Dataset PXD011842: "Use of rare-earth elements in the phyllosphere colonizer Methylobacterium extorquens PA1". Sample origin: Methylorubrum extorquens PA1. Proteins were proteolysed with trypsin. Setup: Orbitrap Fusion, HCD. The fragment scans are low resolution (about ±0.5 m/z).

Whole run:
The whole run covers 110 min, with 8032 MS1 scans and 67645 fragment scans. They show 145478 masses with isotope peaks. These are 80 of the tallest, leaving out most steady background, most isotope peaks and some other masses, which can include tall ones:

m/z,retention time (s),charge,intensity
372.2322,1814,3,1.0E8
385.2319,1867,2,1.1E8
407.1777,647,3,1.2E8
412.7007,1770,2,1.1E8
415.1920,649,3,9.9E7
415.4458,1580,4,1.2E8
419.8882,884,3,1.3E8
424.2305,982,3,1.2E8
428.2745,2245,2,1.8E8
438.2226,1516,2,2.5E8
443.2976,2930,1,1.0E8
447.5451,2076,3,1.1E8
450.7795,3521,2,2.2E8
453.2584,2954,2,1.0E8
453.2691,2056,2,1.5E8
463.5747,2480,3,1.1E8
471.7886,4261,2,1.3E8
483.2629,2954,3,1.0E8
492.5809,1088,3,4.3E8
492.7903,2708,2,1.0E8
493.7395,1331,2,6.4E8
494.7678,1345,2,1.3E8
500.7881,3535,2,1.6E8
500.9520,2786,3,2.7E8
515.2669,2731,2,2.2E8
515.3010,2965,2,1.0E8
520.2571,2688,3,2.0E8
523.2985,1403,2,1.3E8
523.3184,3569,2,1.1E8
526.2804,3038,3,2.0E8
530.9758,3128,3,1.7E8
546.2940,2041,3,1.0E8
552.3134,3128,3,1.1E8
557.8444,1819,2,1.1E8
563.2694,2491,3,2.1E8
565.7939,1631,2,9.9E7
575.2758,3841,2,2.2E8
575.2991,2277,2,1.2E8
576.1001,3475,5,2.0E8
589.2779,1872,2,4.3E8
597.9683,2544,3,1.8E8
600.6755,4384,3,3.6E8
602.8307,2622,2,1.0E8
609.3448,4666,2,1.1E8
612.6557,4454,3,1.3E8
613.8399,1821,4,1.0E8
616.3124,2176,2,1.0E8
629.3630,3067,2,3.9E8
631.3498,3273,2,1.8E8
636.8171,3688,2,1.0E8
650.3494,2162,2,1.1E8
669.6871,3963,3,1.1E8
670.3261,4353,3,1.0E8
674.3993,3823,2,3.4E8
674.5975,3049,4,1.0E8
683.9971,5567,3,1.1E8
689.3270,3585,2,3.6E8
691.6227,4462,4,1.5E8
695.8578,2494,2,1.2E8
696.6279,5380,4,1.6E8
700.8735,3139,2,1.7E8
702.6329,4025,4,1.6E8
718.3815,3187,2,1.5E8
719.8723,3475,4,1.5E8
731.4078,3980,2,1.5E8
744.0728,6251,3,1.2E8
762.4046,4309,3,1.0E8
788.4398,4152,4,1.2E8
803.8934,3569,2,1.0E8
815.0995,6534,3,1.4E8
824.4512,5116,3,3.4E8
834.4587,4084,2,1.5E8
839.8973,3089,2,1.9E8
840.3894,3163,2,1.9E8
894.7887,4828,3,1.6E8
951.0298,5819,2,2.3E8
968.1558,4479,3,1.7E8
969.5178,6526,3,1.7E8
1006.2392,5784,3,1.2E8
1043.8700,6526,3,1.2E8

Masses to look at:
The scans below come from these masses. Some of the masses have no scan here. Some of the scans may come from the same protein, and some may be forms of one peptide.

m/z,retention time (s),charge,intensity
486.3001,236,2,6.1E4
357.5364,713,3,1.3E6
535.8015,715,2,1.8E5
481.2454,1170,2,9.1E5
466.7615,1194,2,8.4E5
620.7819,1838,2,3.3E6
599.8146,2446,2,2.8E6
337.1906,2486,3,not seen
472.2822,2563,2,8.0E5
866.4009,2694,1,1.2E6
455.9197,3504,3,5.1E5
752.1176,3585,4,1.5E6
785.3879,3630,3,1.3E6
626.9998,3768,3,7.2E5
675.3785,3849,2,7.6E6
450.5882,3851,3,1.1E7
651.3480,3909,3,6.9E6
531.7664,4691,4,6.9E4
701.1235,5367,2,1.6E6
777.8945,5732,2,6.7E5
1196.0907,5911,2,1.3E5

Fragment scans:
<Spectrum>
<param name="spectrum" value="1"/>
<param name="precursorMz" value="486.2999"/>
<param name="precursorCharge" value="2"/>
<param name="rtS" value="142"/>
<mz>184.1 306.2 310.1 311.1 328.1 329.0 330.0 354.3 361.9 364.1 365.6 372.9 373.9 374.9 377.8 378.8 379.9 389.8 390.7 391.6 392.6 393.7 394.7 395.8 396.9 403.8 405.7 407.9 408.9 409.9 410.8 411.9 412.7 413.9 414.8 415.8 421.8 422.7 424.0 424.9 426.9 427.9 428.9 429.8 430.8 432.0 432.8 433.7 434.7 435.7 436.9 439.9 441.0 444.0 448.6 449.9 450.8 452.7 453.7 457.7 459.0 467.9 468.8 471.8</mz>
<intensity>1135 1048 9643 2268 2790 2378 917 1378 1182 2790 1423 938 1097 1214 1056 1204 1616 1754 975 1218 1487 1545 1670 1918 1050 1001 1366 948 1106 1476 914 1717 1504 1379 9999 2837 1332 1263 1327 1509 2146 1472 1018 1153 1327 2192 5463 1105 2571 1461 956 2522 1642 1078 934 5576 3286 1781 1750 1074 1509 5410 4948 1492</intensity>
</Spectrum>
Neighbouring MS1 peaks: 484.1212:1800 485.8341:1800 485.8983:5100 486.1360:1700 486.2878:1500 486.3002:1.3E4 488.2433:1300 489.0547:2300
What it could be: no peptide assigned

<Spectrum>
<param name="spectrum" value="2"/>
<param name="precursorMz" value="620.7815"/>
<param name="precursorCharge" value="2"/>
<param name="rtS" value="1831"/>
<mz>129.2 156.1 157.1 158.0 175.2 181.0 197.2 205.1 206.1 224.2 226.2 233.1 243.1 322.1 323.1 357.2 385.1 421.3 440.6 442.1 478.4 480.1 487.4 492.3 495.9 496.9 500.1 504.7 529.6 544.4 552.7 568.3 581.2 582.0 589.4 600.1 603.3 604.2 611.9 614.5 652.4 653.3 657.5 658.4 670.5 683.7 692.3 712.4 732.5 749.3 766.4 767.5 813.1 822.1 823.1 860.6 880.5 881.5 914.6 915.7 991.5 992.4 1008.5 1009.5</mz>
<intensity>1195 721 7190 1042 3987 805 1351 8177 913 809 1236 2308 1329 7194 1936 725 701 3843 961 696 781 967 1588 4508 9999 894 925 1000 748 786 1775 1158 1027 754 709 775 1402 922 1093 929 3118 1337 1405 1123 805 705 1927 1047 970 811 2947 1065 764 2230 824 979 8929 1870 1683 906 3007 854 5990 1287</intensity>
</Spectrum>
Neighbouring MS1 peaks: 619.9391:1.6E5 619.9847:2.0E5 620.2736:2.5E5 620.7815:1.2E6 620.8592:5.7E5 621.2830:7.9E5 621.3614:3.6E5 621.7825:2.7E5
What it could be:
- TMQNNC(+57.02)AVFR [99%]
Peak assignments: 880.5 is y7, 205.1 is a2, 322.1 is y2, 157.1 is y1-H2O, 1008.5 is y8, 492.3 is y4, 175.2 is y1, 421.3 is y3, 652.4 is y5, 766.4 is y6, 233.1 is b2, 881.5 is y7 M+1, 653.3 is y5 M+1, 1009.5 is y8 M+1, 611.9 is prec-H2O++, 767.5 is y6 M+1, 504.7 is y8++, 749.3 is b6 or y6-NH3, 589.4 is b5

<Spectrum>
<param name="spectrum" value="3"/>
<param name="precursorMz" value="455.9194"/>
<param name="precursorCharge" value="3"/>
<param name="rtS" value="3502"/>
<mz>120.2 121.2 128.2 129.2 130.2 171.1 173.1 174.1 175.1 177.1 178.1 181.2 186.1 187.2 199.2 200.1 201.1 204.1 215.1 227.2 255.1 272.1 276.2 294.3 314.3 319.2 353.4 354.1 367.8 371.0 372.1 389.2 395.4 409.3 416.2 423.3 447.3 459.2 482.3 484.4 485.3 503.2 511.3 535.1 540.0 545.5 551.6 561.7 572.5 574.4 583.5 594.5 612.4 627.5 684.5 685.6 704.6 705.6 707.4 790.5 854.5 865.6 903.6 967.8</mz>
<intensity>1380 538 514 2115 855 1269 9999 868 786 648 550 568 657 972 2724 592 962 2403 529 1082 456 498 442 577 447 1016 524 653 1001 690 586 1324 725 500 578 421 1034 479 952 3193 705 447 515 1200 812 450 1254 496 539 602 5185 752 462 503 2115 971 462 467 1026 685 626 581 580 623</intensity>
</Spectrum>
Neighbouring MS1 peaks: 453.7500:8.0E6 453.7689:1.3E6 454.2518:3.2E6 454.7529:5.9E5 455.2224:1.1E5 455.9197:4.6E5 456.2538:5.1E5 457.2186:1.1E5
What it could be:
- SIPTLM(+15.99)IFKDGK [99%]
Peak assignments: 173.1 is a2, 583.5 is y10++, 484.4 is y8++, 204.1 is y2, 129.2 is y1-H2O, 120.2 is immonium F, 389.2 is y10+++, 535.1 is y9++, 447.3 is y4, 707.4 is y6, 319.2 is y3, 201.1 is b2, 186.1 is y2-H2O, 854.5 is y7

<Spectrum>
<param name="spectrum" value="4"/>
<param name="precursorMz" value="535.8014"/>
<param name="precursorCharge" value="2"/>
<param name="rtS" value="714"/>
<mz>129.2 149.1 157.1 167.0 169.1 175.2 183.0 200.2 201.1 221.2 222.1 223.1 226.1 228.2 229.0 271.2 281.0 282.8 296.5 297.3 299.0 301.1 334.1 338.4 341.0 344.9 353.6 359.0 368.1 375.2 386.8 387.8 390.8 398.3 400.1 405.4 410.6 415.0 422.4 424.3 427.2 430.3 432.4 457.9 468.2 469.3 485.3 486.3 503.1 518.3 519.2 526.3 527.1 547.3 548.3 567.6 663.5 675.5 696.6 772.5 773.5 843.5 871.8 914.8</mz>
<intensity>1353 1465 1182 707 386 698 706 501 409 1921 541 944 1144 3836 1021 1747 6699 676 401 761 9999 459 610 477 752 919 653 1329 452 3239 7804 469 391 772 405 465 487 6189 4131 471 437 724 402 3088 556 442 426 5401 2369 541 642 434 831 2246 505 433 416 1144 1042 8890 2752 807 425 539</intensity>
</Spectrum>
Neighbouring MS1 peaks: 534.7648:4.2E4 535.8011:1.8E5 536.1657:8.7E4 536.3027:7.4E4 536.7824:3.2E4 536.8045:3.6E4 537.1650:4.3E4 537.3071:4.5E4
What it could be:
- VGAAPKGDLSR [99%]
Peak assignments: 299.0 is b4, 772.5 is y7, 386.8 is y7++, 486.3 is y10++, 422.4 is y8++, 228.2 is b3, 375.2 is y3, 457.9 is y9++, 773.5 is y7 M+1, 547.3 is y5, 271.2 is a4, 129.2 is a2, 157.1 is b2, 675.5 is y6, 527.1 is prec-H2O++, 843.5 is y8, 175.2 is y1, 548.3 is y5 M+1, 200.2 is a3

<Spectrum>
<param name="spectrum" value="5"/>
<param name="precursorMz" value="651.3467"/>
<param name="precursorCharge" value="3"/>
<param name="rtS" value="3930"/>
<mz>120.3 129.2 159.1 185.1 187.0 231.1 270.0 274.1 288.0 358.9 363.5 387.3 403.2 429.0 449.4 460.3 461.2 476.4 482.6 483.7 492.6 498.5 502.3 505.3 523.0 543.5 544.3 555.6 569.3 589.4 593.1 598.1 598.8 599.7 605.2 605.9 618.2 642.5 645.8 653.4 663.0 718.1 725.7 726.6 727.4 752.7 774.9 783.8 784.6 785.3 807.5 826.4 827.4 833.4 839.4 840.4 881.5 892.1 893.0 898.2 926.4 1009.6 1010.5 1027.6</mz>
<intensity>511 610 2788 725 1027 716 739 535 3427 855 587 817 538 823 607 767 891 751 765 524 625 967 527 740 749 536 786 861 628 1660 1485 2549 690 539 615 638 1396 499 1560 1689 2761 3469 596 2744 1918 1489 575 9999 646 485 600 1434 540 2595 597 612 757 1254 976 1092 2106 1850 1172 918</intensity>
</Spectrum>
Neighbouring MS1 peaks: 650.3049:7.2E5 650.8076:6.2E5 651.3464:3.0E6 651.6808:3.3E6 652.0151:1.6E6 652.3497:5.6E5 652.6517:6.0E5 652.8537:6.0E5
What it could be:
- TGEVLEEGKGLIHEVWR [99%]
Peak assignments: 783.8 is y13++, 718.1 is y12-H2O++, 288.0 is b3, 833.4 is y14++, 598.1 is y10++, 926.4 is y16++, 1009.6 is y8, 653.4 is y11-H2O++, 589.4 is y4, 645.8 is prec-H2O+++, 1010.5 is y8 M+1, 498.5 is b14+++, 555.6 is y14+++, 387.3 is b4, 460.3 is y3, 505.3 is y8++, 569.3 is y9++, 839.4 is y6

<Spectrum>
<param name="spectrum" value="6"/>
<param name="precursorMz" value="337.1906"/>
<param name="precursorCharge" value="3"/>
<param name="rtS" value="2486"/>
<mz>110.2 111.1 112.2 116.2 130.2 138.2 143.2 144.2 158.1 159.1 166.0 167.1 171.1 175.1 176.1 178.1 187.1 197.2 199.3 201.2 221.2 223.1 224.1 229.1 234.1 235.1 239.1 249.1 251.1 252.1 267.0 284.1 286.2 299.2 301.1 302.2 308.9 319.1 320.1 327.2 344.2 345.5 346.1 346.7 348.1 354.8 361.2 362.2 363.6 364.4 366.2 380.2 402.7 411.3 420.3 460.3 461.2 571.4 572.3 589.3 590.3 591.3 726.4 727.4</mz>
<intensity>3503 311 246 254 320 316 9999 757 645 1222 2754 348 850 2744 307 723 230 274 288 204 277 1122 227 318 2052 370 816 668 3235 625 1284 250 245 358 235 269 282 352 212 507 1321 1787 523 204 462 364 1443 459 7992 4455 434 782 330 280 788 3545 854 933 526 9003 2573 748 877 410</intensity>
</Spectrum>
What it could be:
- GLIHEVWR [99%]
Peak assignments: 143.2 is a2, 589.3 is y4, 363.6 is y5++, 460.3 is y3, 110.2 is immonium H, 175.1 is y1, 590.3 is y4 M+1, 361.2 is y2, 344.2 is y2-NH3, 159.1 is immonium W, 571.4 is y4-H2O, 726.4 is y5, 461.2 is y3 M+1, 171.1 is b2, 420.3 is y6++, 158.1 is y1-NH3, 362.2 is y2 M+1, 727.4 is y5 M+1

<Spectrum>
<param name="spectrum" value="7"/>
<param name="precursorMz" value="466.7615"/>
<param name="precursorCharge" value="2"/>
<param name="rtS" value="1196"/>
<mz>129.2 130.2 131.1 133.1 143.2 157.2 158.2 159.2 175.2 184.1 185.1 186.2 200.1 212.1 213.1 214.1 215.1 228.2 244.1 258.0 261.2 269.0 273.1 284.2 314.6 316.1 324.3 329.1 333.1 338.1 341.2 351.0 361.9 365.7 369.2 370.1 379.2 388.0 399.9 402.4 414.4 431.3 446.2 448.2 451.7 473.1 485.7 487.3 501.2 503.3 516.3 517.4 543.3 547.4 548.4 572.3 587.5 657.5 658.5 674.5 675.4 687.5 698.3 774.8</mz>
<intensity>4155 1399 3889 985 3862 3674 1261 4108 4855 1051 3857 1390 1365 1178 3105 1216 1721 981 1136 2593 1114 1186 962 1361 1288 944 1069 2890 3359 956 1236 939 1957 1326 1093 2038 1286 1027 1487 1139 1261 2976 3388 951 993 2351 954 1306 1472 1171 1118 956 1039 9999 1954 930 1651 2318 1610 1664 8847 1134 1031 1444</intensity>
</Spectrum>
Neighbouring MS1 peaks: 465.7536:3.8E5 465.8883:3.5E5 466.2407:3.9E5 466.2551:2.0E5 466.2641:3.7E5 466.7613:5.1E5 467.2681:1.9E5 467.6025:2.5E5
What it could be:
- SAVQTISAR [99%]
Peak assignments: 547.4 is y5, 675.4 is y6, 175.2 is y1, 159.2 is b2, 131.1 is a2, 157.2 is y1-H2O, 446.2 is y4, 333.1 is y3, 258.0 is b3, 548.4 is y5 M+1, 487.3 is b5, 687.5 is b7, 369.2 is b4-NH3, 388.0 is y7++, 228.2 is y2-H2O

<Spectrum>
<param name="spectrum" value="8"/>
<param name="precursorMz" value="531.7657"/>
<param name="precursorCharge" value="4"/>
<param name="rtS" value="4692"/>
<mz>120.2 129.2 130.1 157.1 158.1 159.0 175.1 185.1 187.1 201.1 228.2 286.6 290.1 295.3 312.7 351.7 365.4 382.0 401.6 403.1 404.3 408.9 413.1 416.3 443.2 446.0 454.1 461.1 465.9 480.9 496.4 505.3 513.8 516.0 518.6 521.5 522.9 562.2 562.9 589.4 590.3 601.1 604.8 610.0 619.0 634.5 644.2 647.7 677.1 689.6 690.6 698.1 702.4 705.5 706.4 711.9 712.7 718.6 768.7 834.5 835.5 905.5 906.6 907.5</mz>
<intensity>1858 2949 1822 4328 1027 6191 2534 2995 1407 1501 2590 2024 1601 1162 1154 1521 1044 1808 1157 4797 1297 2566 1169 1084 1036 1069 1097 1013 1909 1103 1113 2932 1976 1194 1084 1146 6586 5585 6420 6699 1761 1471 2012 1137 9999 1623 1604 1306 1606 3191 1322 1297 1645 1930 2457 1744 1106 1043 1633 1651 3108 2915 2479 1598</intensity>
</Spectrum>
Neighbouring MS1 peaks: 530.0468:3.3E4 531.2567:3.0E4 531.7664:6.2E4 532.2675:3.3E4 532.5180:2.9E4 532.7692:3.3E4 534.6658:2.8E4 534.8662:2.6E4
What it could be:
- EREWEAAHNIWIWIDR [99%]
Peak assignments: 619.0 is b10++, 589.4 is y4, 159.0 is immonium W, 562.2 is b9++, 403.1 is y3, 157.1 is y1-H2O, 505.3 is b8++, 175.1 is y1, 590.3 is y4 M+1, 711.9 is b11++, 702.4 is y5, 768.7 is b12++, 290.1 is y2, 404.3 is y3 M+1, 698.1 is y11++

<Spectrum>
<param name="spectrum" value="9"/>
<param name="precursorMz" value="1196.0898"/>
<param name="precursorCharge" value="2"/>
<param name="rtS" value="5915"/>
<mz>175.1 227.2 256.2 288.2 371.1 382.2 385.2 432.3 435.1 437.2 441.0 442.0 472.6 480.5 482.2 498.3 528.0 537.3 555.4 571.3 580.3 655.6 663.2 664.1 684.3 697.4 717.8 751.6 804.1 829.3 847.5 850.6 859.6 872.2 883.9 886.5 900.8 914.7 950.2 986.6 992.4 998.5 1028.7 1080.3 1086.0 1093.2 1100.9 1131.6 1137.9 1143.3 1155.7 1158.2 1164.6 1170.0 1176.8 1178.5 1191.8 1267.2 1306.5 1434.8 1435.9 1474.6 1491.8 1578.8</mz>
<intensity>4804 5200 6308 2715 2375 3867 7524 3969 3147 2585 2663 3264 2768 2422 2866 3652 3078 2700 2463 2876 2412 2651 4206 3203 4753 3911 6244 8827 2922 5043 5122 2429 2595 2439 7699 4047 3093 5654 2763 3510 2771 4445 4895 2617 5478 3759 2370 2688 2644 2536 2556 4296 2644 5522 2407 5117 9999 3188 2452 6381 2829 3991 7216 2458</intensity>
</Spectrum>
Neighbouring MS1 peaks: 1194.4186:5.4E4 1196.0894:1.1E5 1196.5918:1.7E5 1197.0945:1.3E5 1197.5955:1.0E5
What it could be:
- AALIEGEESGPPELFDTEAFLR [98%]
Peak assignments: 1491.8 is y13, 1434.8 is y12, 256.2 is b3, 717.8 is y12++, 175.1 is y1, 684.3 is b7, 998.5 is y8, 498.3 is b5, 1435.9 is y12 M+1, 288.2 is y2, 537.3 is b6-H2O, 555.4 is b6, 1578.8 is y14

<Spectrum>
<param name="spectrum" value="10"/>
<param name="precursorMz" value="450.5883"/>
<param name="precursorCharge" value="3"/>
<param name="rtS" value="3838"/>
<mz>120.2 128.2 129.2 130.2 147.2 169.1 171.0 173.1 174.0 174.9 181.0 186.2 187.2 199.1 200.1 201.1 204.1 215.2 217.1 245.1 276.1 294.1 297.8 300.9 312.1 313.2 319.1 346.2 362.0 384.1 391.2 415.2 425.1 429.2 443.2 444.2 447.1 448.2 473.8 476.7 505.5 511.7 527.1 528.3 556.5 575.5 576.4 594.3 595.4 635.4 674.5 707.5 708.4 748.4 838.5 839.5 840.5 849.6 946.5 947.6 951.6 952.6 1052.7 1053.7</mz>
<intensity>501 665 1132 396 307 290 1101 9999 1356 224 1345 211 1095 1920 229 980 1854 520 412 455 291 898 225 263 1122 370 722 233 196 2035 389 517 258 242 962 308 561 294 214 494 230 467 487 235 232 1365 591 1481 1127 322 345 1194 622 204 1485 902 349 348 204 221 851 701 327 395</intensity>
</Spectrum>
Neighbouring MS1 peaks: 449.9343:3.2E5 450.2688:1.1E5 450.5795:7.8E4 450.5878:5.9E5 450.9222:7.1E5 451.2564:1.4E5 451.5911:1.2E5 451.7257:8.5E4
Compared with scan 3, the neutral mass is about 15.99 Da lighter. The peaks in common include that scan's b2, y2, y3 and y6. Moved by the same mass, divided by the ion's charge: scan 3's y7 to 838.5, y10++ to 575.5, y10+++ to 384.1.
What it could be:
- SIPTLMIFKDGK [99%]
Peak assignments: 173.1 is a2, 384.1 is y10+++, 204.1 is y2, 838.5 is y7, 594.3 is y5, 575.5 is y10++, 707.5 is y6, 129.2 is y1-H2O, 187.2 is y2-NH3, 201.1 is b2, 443.2 is b8-H2O++, 839.5 is y7 M+1, 951.6 is y8, 319.1 is y3, 708.4 is y6 M+1, 120.2 is immonium F, 1052.7 is y9, 147.2 is y1, 429.2 is y4-H2O, 186.2 is y2-H2O

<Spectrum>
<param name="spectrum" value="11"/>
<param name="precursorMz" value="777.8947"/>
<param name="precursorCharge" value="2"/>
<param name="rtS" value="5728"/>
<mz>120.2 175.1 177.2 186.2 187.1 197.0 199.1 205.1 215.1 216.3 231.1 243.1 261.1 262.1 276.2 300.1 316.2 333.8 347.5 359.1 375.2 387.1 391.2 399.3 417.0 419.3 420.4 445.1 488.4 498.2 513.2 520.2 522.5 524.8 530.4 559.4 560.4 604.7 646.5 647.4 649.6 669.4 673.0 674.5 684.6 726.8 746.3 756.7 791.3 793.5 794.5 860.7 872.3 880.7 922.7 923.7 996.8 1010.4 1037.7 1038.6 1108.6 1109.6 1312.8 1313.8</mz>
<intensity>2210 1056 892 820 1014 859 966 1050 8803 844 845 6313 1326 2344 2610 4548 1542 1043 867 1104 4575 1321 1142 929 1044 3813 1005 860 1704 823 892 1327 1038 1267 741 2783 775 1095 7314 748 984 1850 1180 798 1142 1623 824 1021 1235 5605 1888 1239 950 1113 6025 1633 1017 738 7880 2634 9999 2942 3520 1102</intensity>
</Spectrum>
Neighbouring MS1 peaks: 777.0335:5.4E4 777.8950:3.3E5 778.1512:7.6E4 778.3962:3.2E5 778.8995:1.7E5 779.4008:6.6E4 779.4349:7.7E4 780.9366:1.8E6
What it could be:
- LEGFADEFSAILSR [99%]
Peak assignments: 1108.6 is y10, 215.1 is a2, 1037.7 is y9, 646.5 is y6, 243.1 is b2, 922.7 is y8, 793.5 is y7, 375.2 is y3, 300.1 is b3, 419.3 is a4, 1312.8 is y12, 1109.6 is y10 M+1, 559.4 is y5, 1038.6 is y9 M+1, 262.1 is y2, 120.2 is immonium F, 794.5 is y7 M+1, 488.4 is y4, 923.7 is y8 M+1, 1313.8 is y12 M+1, 175.1 is y1, 560.4 is y5 M+1, 647.4 is y6 M+1

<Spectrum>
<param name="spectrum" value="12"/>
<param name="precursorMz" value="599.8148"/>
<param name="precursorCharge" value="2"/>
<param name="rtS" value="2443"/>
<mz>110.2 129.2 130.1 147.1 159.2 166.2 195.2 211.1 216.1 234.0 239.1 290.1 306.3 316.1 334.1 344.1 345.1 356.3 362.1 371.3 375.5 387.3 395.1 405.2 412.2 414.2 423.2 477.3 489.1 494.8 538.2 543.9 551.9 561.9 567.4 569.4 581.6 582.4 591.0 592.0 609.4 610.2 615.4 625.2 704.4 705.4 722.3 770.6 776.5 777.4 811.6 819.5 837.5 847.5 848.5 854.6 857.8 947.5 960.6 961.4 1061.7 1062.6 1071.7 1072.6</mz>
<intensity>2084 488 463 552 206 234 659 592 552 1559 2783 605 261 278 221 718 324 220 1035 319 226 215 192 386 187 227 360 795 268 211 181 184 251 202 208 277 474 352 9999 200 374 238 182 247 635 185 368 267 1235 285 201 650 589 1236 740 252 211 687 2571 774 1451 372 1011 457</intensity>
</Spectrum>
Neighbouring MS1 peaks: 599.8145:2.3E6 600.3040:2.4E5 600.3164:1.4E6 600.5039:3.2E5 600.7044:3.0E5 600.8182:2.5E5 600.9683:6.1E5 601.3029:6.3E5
What it could be:
- HTLAWLDQSK [99%]
Peak assignments: 591.0 is prec-H2O++, 239.1 is b2, 960.6 is y8, 234.0 is y2, 1061.7 is y9, 847.5 is y7, 776.5 is y6, 362.1 is y3, 477.3 is y4, 961.4 is y8 M+1, 848.5 is y7 M+1, 947.5 is b8-H2O, 819.5 is b7-H2O, 704.4 is b6-H2O, 211.1 is a2, 837.5 is b7, 216.1 is y2-H2O, 147.1 is y1, 129.2 is y1-H2O, 405.2 is b4-H2O, 609.4 is b5, 1062.6 is y9 M+1, 777.4 is y6 M+1, 334.1 is b3-H2O, 159.2 is immonium W

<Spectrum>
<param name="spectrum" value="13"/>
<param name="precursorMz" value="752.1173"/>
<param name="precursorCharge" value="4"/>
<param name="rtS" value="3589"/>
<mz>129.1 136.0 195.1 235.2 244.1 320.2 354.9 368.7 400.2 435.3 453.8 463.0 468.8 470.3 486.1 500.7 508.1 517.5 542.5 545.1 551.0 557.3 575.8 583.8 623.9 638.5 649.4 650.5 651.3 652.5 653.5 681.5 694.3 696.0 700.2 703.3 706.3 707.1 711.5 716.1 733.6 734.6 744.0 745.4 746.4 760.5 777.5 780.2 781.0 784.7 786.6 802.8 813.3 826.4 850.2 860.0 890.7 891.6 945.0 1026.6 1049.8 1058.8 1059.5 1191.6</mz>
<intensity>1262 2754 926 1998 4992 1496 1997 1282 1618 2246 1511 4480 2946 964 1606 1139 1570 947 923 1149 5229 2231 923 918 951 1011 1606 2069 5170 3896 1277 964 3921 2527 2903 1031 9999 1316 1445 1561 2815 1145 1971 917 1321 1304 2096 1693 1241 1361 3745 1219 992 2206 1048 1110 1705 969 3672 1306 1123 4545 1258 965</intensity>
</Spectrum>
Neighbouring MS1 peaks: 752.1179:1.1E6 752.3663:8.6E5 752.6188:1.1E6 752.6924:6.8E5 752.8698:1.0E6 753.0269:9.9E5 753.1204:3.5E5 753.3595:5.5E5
What it could be:
- HGVEIDYRPVHTYTMSNDIQYIEPK [99%]
Peak assignments: 706.3 is b18+++, 651.3 is b6, 244.1 is y2, 1058.8 is b18++, 786.6 is b20+++, 136.0 is immonium Y, 557.3 is b14+++, 777.5 is y6, 744.0 is b19+++, 890.7 is y7, 486.1 is y4 or b8++, 649.4 is y5, 784.7 is b13++, 760.5 is y6-NH3, 129.1 is y1-H2O, 703.3 is b12++, 891.6 is y7 M+1, 195.1 is b2, 583.8 is b10++

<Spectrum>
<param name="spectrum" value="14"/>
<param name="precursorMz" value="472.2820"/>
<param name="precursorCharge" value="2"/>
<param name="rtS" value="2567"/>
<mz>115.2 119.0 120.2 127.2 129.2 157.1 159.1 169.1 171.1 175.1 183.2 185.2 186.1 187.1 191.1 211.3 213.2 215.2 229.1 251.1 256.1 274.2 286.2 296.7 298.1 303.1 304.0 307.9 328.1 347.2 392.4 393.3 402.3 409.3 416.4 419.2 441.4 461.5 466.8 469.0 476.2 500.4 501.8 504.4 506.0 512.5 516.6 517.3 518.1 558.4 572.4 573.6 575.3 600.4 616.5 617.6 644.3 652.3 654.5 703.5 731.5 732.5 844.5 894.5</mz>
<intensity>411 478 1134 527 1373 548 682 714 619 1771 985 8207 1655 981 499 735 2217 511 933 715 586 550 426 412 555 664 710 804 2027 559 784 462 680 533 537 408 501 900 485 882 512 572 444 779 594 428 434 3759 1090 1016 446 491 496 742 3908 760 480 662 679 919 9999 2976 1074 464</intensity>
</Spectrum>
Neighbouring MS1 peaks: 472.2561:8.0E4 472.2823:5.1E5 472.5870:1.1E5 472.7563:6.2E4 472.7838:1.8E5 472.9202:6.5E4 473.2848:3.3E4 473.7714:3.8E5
What it could be:
- VLDVTIQR [99%]
Peak assignments: 731.5 is y6, 185.2 is a2, 616.5 is y5, 517.3 is y4, 732.5 is y6 M+1, 213.2 is b2, 328.1 is b3, 175.1 is y1, 518.1 is y4 M+1, 844.5 is y7, 617.6 is y5 M+1, 157.1 is y1-H2O, 409.3 is b4-H2O, 286.2 is y2-NH3

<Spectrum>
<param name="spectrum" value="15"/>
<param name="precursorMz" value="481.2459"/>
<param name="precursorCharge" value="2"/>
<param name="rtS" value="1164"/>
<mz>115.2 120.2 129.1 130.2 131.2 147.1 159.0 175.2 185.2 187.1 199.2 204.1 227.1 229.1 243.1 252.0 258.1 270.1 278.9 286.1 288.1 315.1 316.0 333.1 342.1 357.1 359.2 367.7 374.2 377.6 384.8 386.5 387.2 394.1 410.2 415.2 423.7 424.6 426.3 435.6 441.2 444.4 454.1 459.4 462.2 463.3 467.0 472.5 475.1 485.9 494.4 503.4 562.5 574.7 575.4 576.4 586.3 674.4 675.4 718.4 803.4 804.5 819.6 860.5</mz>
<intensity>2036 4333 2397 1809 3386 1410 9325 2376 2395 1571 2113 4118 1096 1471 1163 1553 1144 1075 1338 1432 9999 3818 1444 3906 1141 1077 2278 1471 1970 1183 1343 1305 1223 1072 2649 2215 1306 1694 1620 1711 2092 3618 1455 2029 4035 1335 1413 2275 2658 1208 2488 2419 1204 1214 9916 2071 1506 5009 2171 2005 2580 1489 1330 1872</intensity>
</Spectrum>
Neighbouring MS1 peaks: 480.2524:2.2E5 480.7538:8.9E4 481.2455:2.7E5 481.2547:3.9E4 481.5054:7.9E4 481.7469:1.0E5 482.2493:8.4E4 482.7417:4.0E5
What it could be:
- TGEVLEEGK [99%]
Peak assignments: 288.1 is b3, 575.4 is y5, 159.0 is b2, 674.4 is y6, 204.1 is y2, 462.2 is y4, 333.1 is y3, 315.1 is y3-H2O, 803.4 is y7, 129.1 is y1-H2O, 675.4 is y6 M+1, 576.4 is y5 M+1, 860.5 is y8, 187.1 is y2-NH3, 804.5 is y7 M+1, 147.1 is y1, 463.3 is y4 M+1, 387.2 is b4, 270.1 is b3-H2O

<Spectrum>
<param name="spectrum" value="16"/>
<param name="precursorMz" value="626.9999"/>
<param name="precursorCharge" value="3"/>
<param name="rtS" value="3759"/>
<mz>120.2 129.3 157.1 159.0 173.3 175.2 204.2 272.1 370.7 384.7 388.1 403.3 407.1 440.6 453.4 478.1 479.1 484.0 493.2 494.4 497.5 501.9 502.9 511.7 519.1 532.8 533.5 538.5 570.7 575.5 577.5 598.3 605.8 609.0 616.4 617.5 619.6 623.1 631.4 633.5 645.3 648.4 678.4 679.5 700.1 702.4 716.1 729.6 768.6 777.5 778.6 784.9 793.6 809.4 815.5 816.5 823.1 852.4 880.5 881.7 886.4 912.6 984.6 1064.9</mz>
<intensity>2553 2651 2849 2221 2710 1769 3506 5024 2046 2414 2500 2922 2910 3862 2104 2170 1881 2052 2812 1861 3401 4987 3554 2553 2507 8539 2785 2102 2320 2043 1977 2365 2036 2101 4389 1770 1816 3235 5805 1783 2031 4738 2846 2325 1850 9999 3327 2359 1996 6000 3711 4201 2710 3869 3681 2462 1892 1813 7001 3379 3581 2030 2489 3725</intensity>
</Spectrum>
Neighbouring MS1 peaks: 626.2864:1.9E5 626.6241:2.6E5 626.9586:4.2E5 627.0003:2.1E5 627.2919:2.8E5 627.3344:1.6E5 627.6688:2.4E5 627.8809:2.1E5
What it could be:
- RPGGPETGGALALAEVMPR [99%]
Peak assignments: 702.4 is y6, 532.8 is b12++, 880.5 is b10, 631.4 is y5, 272.1 is y2, 784.9 is y16++, 809.4 is b9, 440.6 is b10++, 815.5 is y7, 886.4 is y8, 497.5 is b11++, 403.3 is y3, 157.1 is y1-H2O, 678.4 is b7-NH3, 816.5 is y7 M+1, 175.2 is y1

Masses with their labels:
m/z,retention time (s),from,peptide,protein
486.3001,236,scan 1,unassigned,-
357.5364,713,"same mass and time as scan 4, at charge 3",VGAAPKGDLSR,trxA
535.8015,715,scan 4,VGAAPKGDLSR,trxA
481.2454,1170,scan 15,TGEVLEEGK,Succinate dehydrogenase flavoprotein subunit (A0AAX3WE90)
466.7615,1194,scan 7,SAVQTISAR,DUF58 domain-containing protein (A0A2N9AUZ2)
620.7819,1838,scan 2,TMQNNC(+57.02)AVFR,Succinate dehydrogenase flavoprotein subunit (A0AAX3WE90)
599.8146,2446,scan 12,HTLAWLDQSK,Succinate dehydrogenase flavoprotein subunit (A0AAX3WE90)
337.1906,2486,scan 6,GLIHEVWR,Succinate dehydrogenase flavoprotein subunit (A0AAX3WE90)
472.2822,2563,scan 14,VLDVTIQR,tolQ
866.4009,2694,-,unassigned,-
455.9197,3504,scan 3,SIPTLM(+15.99)IFKDGK,trxA
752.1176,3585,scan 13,HGVEIDYRPVHTYTMSNDIQYIEPK,Succinate dehydrogenase flavoprotein subunit (A0AAX3WE90)
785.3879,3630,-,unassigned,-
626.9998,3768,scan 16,RPGGPETGGALALAEVMPR,DUF58 domain-containing protein (A0A2N9AUZ2)
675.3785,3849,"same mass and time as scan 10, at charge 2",SIPTLMIFKDGK,trxA
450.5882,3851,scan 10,SIPTLMIFKDGK,trxA
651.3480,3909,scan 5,TGEVLEEGKGLIHEVWR,Succinate dehydrogenase flavoprotein subunit (A0AAX3WE90)
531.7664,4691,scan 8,EREWEAAHNIWIWIDR,DUF58 domain-containing protein (A0A2N9AUZ2)
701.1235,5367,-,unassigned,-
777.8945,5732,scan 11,LEGFADEFSAILSR,tolQ
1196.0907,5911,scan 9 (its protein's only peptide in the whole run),AALIEGEESGPPELFDTEAFLR,"Putative addiction module antidote protein, CopG/Arc/MetJ family (B7KUF3) (rests on one peptide)"

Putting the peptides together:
- Scans 2, 5, 6, 12, 13 and 15: 6 peptides of Succinate dehydrogenase flavoprotein subunit (KEC54_20315, A0AAX3WE90, Methylorubrum extorquens). These scans cover residues 477-503 and 567-601 of its 605 residues.
- Scans 3, 4 and 10: 2 peptides of Thioredoxin (trxA, A0A1S1P312, Methylorubrum extorquens). These scans cover residues 73-84 and 90-100 of its 106 residues.
- Scans 7, 8 and 16: 3 peptides of DUF58 domain-containing protein (TK0001_4550, A0A2N9AUZ2, Methylorubrum extorquens). These scans cover residues 13-31, 89-104 and 201-209 of its 304 residues.
- Scans 11 and 14: 2 peptides of Tol-Pal system protein TolQ (tolQ, A0AAX3WGP1, Methylorubrum extorquens). These scans cover residues 120-127 and 215-228 of its 238 residues.